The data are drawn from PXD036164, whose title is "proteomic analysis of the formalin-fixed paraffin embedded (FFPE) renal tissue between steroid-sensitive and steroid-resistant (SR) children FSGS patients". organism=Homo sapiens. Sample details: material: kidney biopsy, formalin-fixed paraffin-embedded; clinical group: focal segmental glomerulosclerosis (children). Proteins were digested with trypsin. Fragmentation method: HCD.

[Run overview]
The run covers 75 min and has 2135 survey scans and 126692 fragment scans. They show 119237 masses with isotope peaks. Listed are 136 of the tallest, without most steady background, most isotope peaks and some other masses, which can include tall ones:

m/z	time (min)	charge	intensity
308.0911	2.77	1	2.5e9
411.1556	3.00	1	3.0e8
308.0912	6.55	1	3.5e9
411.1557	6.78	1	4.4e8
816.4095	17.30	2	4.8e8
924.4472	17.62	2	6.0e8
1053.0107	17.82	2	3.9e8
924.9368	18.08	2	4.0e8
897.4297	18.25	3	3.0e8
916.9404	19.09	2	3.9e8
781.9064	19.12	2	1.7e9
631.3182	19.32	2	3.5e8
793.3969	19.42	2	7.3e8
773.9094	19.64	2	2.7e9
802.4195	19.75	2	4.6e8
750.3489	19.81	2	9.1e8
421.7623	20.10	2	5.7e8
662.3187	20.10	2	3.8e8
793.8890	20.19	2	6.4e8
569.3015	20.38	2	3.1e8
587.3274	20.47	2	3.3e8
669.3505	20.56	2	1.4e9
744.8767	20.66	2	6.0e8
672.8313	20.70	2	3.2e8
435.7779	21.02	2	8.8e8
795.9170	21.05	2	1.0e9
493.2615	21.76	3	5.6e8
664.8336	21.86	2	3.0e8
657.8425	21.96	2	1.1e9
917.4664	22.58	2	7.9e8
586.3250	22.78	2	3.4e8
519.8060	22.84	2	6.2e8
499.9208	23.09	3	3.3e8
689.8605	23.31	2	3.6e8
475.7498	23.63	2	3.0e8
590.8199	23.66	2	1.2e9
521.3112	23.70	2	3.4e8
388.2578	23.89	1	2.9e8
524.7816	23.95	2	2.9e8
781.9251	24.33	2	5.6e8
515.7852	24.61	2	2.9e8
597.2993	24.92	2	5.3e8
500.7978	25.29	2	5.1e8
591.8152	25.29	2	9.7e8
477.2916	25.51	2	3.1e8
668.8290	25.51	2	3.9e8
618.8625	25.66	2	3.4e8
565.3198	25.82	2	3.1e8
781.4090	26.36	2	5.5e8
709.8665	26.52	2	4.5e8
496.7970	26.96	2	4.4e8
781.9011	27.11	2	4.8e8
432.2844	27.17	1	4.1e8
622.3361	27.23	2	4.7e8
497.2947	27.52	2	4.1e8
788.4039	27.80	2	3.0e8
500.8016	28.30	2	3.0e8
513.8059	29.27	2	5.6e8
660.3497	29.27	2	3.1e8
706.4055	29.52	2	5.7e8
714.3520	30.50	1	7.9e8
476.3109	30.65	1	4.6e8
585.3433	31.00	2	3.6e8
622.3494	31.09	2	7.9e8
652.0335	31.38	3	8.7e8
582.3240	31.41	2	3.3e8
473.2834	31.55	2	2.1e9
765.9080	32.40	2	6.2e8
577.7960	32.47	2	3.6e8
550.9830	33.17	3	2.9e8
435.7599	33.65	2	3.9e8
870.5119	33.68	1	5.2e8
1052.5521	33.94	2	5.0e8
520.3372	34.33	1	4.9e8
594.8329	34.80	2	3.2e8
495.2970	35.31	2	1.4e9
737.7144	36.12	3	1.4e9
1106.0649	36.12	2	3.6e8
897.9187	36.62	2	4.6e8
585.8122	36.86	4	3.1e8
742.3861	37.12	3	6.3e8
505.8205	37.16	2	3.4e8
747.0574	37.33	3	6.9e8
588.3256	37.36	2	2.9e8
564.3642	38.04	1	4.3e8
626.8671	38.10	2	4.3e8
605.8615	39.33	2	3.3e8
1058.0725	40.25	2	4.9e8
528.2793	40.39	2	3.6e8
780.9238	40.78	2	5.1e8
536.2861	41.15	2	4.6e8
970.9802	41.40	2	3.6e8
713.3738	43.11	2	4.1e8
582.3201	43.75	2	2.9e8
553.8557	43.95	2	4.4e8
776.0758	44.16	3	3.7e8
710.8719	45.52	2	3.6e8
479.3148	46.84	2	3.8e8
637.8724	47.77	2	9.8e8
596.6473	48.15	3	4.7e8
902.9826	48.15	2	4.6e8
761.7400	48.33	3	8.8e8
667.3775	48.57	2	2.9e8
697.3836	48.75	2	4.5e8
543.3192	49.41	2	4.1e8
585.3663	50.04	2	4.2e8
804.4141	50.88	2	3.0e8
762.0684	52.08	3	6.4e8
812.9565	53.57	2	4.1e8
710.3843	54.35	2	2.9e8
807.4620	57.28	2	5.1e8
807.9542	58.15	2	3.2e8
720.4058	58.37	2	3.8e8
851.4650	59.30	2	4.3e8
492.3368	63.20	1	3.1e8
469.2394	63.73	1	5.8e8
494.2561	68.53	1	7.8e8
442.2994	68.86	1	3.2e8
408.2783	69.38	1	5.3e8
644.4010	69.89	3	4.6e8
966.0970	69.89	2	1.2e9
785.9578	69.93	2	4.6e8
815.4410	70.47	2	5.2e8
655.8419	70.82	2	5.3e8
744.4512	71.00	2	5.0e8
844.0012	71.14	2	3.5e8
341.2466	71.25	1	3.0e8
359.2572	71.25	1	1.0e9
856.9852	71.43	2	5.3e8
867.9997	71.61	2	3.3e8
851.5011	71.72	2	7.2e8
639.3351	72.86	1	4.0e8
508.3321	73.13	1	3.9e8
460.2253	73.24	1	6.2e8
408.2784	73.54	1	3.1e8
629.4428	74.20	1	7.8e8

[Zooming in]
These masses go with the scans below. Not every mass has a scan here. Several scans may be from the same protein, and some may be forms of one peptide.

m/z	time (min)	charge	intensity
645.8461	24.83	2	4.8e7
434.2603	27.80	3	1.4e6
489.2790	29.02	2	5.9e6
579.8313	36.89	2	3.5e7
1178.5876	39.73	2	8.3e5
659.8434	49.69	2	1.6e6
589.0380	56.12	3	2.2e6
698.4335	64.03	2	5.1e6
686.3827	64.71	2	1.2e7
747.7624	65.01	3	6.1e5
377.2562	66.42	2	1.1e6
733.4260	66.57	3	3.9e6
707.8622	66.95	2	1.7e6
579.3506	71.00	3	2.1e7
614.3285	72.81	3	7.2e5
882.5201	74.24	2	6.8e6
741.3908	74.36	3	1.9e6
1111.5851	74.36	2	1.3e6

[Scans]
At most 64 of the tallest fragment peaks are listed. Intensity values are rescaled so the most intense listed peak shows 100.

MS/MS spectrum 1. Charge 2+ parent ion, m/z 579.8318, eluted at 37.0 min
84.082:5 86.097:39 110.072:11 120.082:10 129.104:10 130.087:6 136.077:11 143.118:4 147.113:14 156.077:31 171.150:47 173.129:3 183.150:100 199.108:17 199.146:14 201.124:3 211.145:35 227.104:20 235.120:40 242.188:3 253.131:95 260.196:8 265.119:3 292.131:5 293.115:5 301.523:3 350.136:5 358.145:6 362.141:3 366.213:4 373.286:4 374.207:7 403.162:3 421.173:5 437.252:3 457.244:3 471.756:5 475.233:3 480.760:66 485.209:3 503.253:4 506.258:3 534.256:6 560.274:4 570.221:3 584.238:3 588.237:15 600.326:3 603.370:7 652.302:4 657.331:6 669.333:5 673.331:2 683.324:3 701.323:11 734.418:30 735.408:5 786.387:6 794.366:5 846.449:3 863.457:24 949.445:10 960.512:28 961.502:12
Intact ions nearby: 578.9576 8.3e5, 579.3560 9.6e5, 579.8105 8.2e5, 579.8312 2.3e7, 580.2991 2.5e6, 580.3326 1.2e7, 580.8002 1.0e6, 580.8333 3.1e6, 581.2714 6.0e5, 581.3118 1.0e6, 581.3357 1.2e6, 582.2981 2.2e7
Top hit: VVPEMTEILK
Match confidence: 99%
Assignments: 147.113 y(1); 260.196 y(2); 373.286 y(3); 603.370 y(5); 734.418 y(6); 863.457 y(7); 960.512 y(8); 480.760 y(8)++; 199.146 b(2); 657.331 b(6); 129.104 y(1)-H2O; 130.087 y(1)-NH3; 242.188 y(2)-H2O; 471.756 y(8)-H2O++; 171.150 a(2); 358.145 internal-PEM; 362.141 internal-EMT; 588.237 internal-PEMTE; 701.323 internal-PEMTEI; 84.082 immonium K-NH3; 86.097 immonium L/I

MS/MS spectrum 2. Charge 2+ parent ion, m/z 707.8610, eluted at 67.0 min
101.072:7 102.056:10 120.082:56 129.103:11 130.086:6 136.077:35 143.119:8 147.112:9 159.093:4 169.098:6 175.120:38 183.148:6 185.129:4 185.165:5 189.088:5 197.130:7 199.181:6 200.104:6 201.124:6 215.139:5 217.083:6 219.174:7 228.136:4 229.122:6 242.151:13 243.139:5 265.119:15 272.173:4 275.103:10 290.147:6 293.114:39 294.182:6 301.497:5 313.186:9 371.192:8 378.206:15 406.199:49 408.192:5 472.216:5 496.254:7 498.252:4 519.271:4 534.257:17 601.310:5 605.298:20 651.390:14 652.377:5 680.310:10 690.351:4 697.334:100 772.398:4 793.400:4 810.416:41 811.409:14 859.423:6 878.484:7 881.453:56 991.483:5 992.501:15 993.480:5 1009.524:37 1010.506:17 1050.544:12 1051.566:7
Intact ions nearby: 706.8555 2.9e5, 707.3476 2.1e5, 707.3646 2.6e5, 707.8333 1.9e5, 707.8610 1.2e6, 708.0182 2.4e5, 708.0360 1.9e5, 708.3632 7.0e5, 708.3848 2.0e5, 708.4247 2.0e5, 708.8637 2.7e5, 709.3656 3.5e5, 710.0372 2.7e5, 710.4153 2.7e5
Top hit: [Formyl]-TYLQALPYFDR
Match confidence: 90%
Assignments: 175.120 y(1); 290.147 y(2); 697.334 y(5); 810.416 y(6); 881.453 y(7); 1009.524 y(8); 293.114 b(2); 406.199 b(3); 534.257 b(4); 605.298 b(5); 680.310 y(5)-NH3; 793.400 y(6)-NH3; 496.254 y(8)-H2O++; 275.103 b(2)-H2O; 102.056 a(1); 265.119 a(2); 378.206 a(3); 185.129 internal-AL; 200.104 internal-QA; 242.151 internal-LQ; 313.186 internal-LQA; 408.192 internal-PYF; 101.072 immonium Q; 120.082 immonium F; 136.077 immonium Y

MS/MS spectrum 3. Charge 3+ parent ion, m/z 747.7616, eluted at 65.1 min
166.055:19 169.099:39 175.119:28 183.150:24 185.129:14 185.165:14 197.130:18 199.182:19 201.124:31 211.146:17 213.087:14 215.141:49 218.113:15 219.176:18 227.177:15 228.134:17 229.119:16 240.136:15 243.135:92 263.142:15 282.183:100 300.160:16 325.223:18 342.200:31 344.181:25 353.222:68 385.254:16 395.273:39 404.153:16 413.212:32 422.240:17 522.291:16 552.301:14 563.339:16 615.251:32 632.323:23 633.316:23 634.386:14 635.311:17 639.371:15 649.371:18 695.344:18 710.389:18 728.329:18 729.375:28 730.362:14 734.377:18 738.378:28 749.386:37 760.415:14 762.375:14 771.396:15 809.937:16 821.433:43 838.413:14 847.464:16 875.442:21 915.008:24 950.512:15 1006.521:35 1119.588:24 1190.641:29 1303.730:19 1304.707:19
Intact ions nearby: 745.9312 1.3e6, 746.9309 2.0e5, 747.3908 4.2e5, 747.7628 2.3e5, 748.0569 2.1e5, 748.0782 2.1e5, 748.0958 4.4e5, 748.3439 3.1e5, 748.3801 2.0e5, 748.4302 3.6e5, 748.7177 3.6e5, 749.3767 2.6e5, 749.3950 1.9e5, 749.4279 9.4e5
Top hit: LEVAPISDIIAIK[Carbamidomethyl]SPDTFVR
Match confidence: 40%
Assignments: 175.119 y(1); 522.291 y(4); 734.377 y(6); 1006.521 y(8); 1119.588 y(9); 1190.641 y(10); 1303.730 y(11); 809.937 y(14)++; 915.008 y(16)++; 950.512 y(17)++; 243.135 b(2); 342.200 b(3); 215.141 a(2); 639.371 internal-PISDII

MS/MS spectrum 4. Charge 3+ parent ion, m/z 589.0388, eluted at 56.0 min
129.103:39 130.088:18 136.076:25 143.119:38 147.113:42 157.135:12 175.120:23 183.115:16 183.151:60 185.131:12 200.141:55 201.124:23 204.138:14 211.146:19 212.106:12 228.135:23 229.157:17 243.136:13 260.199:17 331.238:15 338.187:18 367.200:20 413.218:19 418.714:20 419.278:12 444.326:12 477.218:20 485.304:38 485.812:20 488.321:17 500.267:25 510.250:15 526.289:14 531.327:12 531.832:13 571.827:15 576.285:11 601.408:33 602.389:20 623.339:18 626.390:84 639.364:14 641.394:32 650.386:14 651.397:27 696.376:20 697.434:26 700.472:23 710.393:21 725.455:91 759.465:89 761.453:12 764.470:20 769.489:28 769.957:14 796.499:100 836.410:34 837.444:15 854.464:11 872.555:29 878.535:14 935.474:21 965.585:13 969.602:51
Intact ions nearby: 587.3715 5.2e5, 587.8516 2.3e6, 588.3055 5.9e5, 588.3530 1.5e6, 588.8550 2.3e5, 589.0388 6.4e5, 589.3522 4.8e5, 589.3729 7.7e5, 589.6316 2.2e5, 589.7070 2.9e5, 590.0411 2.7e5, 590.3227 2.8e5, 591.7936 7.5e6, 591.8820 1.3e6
Top hit: VAAK[Methyl]LEVAPISDIIAIK
Match confidence: 40%
Alternatives: VAAKLE[Methyl]VAPISDIIAIK 15%
Assignments for the first candidate: 147.113 y(1); 260.199 y(2); 331.238 y(3); 444.326 y(4); 759.465 y(7); 872.555 y(8); 969.602 y(9); 485.304 y(9)++; 626.390 b(6); 725.455 b(7); 796.499 b(8); 129.103 y(1)-H2O; 130.088 y(1)-NH3; 143.119 a(2); 526.289 internal-PISDI

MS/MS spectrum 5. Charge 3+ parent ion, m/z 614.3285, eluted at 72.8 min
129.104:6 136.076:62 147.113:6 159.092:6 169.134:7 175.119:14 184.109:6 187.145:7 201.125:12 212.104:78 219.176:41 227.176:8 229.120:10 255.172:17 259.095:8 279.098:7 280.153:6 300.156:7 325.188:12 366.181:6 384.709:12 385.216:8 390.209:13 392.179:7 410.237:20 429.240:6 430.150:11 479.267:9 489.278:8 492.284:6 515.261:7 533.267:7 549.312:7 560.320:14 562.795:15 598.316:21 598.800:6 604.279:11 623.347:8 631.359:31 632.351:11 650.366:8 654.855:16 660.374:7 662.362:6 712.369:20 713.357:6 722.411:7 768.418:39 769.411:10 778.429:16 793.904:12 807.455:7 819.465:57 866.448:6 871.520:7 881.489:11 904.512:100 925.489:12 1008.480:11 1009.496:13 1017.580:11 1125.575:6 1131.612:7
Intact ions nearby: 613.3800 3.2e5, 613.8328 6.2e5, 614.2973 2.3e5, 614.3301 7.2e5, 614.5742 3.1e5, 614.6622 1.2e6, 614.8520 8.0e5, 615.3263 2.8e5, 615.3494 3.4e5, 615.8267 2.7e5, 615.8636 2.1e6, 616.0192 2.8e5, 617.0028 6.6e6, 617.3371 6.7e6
Top hit: [Formyl]-LLYDLADQLHAAVGASR
Match confidence: 80%
Assignments: 175.119 y(1); 390.209 y(4); 489.278 y(5); 560.320 y(6); 631.359 y(7); 768.418 y(8); 384.709 y(8)++; 881.489 y(9); 562.795 y(11)++; 598.316 y(12)++; 654.855 y(13)++; 712.369 y(14)++; 793.904 y(15)++; 255.172 b(2); 533.267 b(4); 227.176 a(2); 300.156 internal-DLA; 136.076 immonium Y

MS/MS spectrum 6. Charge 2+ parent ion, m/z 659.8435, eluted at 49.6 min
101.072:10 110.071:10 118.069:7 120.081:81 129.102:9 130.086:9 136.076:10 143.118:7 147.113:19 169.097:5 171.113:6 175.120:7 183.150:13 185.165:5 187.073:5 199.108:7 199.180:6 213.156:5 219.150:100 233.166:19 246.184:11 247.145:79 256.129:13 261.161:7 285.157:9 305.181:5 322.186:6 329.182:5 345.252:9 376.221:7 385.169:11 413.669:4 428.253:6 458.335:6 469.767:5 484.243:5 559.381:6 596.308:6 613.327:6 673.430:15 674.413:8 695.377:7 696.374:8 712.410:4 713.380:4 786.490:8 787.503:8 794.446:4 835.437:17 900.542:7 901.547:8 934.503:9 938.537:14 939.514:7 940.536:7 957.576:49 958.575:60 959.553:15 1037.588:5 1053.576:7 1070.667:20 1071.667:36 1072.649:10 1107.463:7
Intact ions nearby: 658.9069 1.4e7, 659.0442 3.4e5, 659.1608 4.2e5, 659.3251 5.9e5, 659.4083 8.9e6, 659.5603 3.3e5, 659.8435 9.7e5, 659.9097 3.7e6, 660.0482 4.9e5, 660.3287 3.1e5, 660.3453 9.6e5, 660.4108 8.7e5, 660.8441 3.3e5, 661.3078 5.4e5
Top hit: [Formyl]-LGGEVSC[Carbamidomethyl]LVAGTK
Match confidence: 35%
Assignments: 147.113 y(1); 305.181 y(3); 376.221 y(4); 835.437 y(8); 934.503 y(9); 199.108 b(2); 256.129 b(3); 385.169 b(4); 484.243 b(5); 129.102 y(1)-H2O; 130.086 y(1)-NH3; 171.113 a(2)

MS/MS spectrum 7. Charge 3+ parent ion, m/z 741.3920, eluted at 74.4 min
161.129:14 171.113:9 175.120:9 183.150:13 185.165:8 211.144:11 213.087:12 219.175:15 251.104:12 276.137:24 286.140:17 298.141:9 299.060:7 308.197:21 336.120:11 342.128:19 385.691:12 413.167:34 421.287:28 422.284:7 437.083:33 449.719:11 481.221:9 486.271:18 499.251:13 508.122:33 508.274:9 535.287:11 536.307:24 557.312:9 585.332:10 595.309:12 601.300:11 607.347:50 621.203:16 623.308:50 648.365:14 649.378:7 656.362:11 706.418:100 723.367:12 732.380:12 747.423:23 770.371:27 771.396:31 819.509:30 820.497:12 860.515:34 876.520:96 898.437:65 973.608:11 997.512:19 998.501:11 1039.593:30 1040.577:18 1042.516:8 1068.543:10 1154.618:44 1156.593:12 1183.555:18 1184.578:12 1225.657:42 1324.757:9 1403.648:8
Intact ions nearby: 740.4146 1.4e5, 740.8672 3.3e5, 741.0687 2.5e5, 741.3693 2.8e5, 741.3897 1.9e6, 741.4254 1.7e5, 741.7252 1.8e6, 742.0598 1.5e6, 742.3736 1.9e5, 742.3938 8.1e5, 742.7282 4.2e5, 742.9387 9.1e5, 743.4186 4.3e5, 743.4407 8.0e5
Top hit: unknown

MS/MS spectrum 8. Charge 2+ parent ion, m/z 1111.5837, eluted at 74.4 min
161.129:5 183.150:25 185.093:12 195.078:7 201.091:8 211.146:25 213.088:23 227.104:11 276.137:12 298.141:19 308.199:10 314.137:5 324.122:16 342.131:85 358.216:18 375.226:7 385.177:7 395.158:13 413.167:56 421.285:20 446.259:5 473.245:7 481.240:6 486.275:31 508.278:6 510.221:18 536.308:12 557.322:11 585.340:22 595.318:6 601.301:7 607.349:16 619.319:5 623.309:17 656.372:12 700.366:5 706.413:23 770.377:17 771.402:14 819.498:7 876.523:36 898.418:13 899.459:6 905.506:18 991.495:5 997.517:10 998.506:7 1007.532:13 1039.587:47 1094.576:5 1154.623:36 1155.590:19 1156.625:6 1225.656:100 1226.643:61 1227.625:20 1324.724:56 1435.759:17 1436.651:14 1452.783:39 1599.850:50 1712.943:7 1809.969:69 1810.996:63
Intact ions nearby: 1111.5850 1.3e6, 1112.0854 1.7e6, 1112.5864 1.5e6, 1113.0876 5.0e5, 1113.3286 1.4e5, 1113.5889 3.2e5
Top hit: no confident match

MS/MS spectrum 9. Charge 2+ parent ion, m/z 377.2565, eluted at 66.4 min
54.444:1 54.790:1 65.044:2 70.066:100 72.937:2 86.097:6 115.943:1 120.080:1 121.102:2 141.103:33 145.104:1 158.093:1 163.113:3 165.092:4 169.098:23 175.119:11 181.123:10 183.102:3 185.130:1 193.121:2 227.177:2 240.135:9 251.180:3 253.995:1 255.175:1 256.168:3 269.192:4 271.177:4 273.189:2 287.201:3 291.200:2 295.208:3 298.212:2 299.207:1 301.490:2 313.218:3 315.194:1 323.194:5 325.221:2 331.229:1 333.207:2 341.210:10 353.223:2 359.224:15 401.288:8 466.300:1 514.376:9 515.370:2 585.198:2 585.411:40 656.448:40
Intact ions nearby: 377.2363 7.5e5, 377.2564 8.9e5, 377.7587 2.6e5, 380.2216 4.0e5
Top hit: ALAPLLR
Match confidence: 85%
Assignments: 175.119 y(1); 401.288 y(3); 185.130 b(2); 256.168 b(3); 353.223 b(4); 466.300 b(5); 158.093 y(1)-NH3; 271.177 y(2)-NH3; 70.066 immonium P; 86.097 immonium L/I

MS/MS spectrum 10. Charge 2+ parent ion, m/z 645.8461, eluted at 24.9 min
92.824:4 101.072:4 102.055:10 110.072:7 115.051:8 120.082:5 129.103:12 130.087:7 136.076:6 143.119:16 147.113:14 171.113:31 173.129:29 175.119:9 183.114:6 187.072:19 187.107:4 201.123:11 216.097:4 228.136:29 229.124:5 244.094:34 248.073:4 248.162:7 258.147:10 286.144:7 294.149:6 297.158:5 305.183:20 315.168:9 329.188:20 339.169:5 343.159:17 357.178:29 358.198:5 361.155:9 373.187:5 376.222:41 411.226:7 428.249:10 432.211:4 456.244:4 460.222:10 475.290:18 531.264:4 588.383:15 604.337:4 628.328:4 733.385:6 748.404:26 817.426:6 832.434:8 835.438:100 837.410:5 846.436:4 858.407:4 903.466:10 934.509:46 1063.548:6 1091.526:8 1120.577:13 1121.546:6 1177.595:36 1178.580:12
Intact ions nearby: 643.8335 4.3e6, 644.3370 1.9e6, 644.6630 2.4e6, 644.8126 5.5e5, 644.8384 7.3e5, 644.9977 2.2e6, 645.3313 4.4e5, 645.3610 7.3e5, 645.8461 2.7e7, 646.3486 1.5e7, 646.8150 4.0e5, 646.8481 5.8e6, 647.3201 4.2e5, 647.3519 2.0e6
Top hit: LGGEVSC[Carbamidomethyl]LVAGTK
Match confidence: 99%
Assignments: 147.113 y(1); 248.162 y(2); 305.183 y(3); 376.222 y(4); 475.290 y(5); 588.383 y(6); 748.404 y(7); 835.438 y(8); 934.509 y(9); 1063.548 y(10); 1120.577 y(11); 1177.595 y(12); 171.113 b(2); 228.136 b(3); 357.178 b(4); 456.244 b(5); 129.103 y(1)-H2O; 130.087 y(1)-NH3; 817.426 y(8)-H2O; 339.169 b(4)-H2O; 143.119 a(2); 428.249 a(5); 115.051 internal-GG; 187.072 internal-GE; 187.107 internal-VS; 244.094 internal-GGE; 248.073 internal-SC[Carbamidomethyl]; 286.144 internal-GEV; 361.155 internal-SC[Carbamidomethyl]L; 460.222 internal-VSC[Carbamidomethyl]L; 102.055 immonium E

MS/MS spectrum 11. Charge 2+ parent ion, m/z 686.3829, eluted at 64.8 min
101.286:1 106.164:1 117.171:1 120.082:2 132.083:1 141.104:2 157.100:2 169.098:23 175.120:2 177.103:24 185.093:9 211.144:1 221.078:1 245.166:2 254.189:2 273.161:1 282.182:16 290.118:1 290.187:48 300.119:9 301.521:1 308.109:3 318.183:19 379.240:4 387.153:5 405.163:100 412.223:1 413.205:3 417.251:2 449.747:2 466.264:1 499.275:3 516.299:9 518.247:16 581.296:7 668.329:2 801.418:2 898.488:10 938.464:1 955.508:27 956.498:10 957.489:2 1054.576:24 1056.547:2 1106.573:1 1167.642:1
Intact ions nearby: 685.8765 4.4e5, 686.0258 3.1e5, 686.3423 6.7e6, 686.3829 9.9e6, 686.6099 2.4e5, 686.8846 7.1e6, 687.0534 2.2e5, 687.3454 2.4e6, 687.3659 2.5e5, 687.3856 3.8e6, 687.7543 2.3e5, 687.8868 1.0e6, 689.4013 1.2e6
Top hit: not identified

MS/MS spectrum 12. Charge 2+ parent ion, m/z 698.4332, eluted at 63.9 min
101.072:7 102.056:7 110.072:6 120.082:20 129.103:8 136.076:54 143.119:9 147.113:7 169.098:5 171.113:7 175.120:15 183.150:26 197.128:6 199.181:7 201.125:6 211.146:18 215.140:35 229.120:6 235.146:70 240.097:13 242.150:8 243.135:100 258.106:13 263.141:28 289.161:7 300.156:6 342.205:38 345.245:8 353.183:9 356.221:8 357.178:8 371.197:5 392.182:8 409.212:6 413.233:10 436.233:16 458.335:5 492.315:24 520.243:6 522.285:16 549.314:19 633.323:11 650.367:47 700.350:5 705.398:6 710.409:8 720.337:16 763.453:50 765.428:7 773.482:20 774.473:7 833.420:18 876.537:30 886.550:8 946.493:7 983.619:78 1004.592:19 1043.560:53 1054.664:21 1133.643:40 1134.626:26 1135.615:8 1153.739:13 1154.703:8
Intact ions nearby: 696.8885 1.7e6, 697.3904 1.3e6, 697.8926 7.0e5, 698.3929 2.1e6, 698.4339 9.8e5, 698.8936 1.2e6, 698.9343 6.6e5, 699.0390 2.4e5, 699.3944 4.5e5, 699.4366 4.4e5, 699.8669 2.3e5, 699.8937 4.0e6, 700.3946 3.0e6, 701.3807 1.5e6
Top hit: not identified

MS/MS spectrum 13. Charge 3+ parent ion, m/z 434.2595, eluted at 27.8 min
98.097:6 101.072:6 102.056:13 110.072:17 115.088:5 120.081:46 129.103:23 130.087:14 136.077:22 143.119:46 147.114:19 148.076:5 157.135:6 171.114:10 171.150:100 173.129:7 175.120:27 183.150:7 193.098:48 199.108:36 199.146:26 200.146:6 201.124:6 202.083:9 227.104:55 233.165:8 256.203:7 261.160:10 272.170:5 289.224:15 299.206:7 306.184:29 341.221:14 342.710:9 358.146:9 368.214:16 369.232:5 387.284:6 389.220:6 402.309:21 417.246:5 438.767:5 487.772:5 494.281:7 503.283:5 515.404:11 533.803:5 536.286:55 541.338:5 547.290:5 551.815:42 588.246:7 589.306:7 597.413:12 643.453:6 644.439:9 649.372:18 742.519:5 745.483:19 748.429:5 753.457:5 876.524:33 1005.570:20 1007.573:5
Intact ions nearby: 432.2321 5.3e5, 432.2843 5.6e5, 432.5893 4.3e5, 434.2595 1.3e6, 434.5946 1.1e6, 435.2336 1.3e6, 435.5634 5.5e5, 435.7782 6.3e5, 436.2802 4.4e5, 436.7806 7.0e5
Relative to scan 1, this peptide measures about 142.11 Da heavier. Recurring here: scan 1's b(2) and y(1). Shifted by that mass, divided by the ion's charge: scan 1's y(2) to 402.309 (y(3) here), y(5) to 745.483 (y(6) here), y(6) to 876.524 (y(7) here), y(7) to 1005.570 (y(8) here), y(8)++ to 551.815 (y(9)++ here).
Top hit: VVPEMTEILK[Methyl]K
Match confidence: 90%
Assignments: 147.114 y(1); 289.224 y(2); 402.309 y(3); 644.439 y(5); 745.483 y(6); 876.524 y(7); 438.767 y(7)++; 1005.570 y(8); 503.283 y(8)++; 551.815 y(9)++; 368.214 y(9)+++; 199.146 b(2); 129.103 y(1)-H2O; 130.087 y(1)-NH3; 494.281 y(8)-H2O++; 171.150 a(2); 358.146 internal-PEM; 102.056 immonium E

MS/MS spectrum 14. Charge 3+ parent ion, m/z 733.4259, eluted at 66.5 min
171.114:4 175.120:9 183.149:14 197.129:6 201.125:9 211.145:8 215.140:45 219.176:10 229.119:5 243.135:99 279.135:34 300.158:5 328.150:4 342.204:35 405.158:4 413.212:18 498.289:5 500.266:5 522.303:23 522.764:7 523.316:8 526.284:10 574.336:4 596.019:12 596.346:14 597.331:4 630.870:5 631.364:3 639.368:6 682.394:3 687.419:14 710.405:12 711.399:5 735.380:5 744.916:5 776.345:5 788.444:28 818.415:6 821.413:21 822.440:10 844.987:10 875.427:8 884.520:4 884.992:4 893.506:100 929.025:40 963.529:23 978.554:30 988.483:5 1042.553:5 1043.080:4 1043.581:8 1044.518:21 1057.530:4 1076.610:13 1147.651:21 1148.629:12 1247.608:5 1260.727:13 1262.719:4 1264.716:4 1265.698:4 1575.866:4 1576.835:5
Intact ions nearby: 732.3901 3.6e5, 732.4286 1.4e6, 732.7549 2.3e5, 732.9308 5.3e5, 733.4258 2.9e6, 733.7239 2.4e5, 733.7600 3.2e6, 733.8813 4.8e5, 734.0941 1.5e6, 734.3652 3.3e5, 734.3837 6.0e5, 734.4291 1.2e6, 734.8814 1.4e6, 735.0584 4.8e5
Top hit: LEVAPISDIIAIK[Methyl]SPDTFVR
Match confidence: 90%
Assignments: 175.120 y(1); 522.303 y(4); 821.413 y(7); 963.529 y(8); 1076.610 y(9); 1147.651 y(10); 574.336 y(10)++; 1260.727 y(11); 630.870 y(11)++; 687.419 y(12)++; 744.916 y(13)++; 1575.866 y(14); 788.444 y(14)++; 844.987 y(15)++; 893.506 y(16)++; 929.025 y(17)++; 978.554 y(18)++; 1043.080 y(19)++; 243.135 b(2); 342.204 b(3); 710.405 b(7); 884.520 y(16)-H2O++; 884.992 y(16)-NH3++; 215.140 a(2); 171.114 internal-VA; 183.149 internal-PI-CO; 201.125 internal-IS; 211.145 internal-PI; 229.119 internal-EV; 526.284 internal-PISDI; 639.368 internal-PISDII; 1043.581 y(19)++ 13C

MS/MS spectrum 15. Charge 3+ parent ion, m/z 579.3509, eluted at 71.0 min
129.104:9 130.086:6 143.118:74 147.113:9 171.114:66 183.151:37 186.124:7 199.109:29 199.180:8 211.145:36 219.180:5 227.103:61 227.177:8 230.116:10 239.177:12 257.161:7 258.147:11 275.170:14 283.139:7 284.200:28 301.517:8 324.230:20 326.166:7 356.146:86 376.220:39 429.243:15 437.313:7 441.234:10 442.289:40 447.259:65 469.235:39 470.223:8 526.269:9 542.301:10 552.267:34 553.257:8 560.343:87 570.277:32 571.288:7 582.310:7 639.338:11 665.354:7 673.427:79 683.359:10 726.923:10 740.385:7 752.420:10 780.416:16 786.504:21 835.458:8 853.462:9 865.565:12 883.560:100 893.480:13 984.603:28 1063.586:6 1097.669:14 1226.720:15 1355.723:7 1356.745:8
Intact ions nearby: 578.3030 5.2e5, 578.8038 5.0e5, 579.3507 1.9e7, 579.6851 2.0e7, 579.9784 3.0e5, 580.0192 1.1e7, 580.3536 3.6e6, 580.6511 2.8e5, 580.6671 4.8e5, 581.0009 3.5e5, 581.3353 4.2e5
Top hit: GLLPEELTPLILATQK
Match confidence: 99%
Assignments: 147.113 y(1); 275.170 y(2); 376.220 y(3); 447.259 y(4); 560.343 y(5); 673.427 y(6); 786.504 y(7); 883.560 y(8); 442.289 y(8)++; 984.603 y(9); 1226.720 y(11); 726.923 y(13)++; 171.114 b(2); 284.200 b(3); 639.338 b(6); 752.420 b(7); 853.462 b(8); 1063.586 b(10); 129.104 y(1)-H2O; 130.086 y(1)-NH3; 257.161 y(2)-H2O; 258.147 y(2)-NH3; 429.243 y(4)-H2O; 865.565 y(8)-H2O; 835.458 b(8)-H2O; 143.118 a(2); 183.151 internal-LP-CO; 199.109 internal-TP; 199.180 internal-LL-CO; 211.145 internal-LP; 227.103 internal-PE; 227.177 internal-LL; 230.116 internal-TQ; 324.230 internal-LLP; 356.146 internal-PEE; 437.313 internal-PLIL; 441.234 internal-ELTP; 570.277 internal-PEELT

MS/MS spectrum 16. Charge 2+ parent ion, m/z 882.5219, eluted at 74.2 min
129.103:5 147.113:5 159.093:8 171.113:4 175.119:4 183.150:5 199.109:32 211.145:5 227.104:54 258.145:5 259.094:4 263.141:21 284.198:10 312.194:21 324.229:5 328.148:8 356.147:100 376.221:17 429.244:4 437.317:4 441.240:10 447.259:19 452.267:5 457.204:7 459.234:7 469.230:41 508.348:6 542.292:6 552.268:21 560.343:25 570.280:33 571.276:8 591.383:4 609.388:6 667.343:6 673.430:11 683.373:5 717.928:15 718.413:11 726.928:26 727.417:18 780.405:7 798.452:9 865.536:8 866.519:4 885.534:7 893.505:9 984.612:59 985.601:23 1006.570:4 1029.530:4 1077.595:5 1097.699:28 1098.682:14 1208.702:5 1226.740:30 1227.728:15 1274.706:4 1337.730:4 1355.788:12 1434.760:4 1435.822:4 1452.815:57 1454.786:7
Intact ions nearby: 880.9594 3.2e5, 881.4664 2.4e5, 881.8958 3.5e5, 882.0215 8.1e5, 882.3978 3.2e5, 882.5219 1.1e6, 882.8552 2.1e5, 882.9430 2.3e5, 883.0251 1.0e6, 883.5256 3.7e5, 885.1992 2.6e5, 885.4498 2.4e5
Against scan 15, the neutral mass is about 28.00 Da heavier. The peaks in common include that scan's y(1), y(3), y(4), y(5), y(6), y(9), y(11) and y(13)++. Moved by the same mass: scan 15's b(2) to 199.109, b(3) to 312.194.
Top hit: [Formyl]-GLLPEELTPLILATQK
Match confidence: 80%
Assignments: 147.113 y(1); 376.221 y(3); 447.259 y(4); 560.343 y(5); 673.430 y(6); 984.612 y(9); 1097.699 y(10); 1226.740 y(11); 1355.788 y(12); 726.928 y(13)++; 199.109 b(2); 312.194 b(3); 129.103 y(1)-H2O; 258.145 y(2)-NH3; 429.244 y(4)-H2O; 1435.822 y(13)-NH3; 718.413 y(13)-NH3++; 171.113 a(2); 284.198 a(3); 183.150 internal-LP-CO; 211.145 internal-LP; 227.104 internal-PE; 259.094 internal-EE; 324.229 internal-LLP; 356.147 internal-PEE; 437.317 internal-PLIL; 441.240 internal-ELTP; 469.230 internal-LPEE; 570.280 internal-PEELT

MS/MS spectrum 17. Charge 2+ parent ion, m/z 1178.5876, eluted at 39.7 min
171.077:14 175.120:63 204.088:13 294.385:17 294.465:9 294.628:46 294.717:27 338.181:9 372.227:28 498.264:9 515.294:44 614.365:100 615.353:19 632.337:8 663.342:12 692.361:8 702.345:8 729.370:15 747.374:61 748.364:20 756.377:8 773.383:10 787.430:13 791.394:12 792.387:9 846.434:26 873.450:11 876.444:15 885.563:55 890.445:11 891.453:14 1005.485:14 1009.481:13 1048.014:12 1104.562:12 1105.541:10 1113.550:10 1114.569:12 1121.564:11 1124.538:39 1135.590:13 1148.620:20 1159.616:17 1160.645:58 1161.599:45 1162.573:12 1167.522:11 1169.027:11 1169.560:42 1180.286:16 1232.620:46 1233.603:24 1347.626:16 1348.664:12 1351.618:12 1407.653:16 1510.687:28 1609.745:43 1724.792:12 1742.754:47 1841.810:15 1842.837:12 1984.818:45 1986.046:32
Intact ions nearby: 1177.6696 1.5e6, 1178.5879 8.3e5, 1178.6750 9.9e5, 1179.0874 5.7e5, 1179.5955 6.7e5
Top hit: K[Methyl]TQPYDVYDQVEFDVPVGSR
Match confidence: 85%
Assignments: 175.120 y(1); 515.294 y(5); 614.365 y(6); 876.444 y(8); 1005.485 y(9); 1104.562 y(10); 1232.620 y(11); 1510.687 y(13); 1724.792 y(15); 372.227 b(3); 632.337 b(5); 747.374 b(6); 846.434 b(7); 1009.481 b(8); 1124.538 b(9); 1048.014 b(18)++; 498.264 y(5)-NH3; 729.370 b(6)-H2O; 1609.745 b(13)-H2O; 1169.560 precursor-H2O++

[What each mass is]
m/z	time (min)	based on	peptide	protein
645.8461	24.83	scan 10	LGGEVSC[Carbamidomethyl]LVAGTK	ETFA
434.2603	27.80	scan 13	VVPEMTEILK[Methyl]K	ETFA
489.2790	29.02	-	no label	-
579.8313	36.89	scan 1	VVPEMTEILK	ETFA
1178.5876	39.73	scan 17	K[Methyl]TQPYDVYDQVEFDVPVGSR	NDUFS2
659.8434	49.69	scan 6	[Formyl]-LGGEVSC[Carbamidomethyl]LVAGTK (only a guess)	ETFA, if the peptide is right
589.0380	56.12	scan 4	VAAK[Methyl]LEVAPISDIIAIK (only a guess)	ETFA, if the peptide is right
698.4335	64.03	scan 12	no label	-
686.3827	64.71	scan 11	no label	-
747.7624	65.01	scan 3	LEVAPISDIIAIK[Carbamidomethyl]SPDTFVR (only a guess)	ETFA, if the peptide is right
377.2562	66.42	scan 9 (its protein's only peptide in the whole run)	ALAPLLR	FAM167B (or a close relative) (rests on one peptide)
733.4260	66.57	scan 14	LEVAPISDIIAIK[Methyl]SPDTFVR	ETFA
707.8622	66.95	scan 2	[Formyl]-TYLQALPYFDR	NDUFS2
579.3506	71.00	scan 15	GLLPEELTPLILATQK	ETFA
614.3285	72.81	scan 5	[Formyl]-LLYDLADQLHAAVGASR (uncertain)	ETFA, if the peptide is right
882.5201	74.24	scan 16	[Formyl]-GLLPEELTPLILATQK (uncertain)	ETFA, if the peptide is right
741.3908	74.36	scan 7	no label	-
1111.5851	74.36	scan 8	no label	-

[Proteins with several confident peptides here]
- Scans 1, 10, 13, 14 and 15: 5 peptides of Electron transfer flavoprotein subunit alpha, mitochondrial (ETFA, P13804). These scans cover residues 47-59, 86-101, 127-146 and 322-332 of its 333 residues. Scans 3, 4, 5, 6 and 16 may belong here too.
- Scans 2 and 17: 2 peptides of NADH dehydrogenase [ubiquinone] iron-sulfur protein 2, mitochondrial (NDUFS2, O75306). These scans cover residues 128-138 and 304-323 of its 463 residues.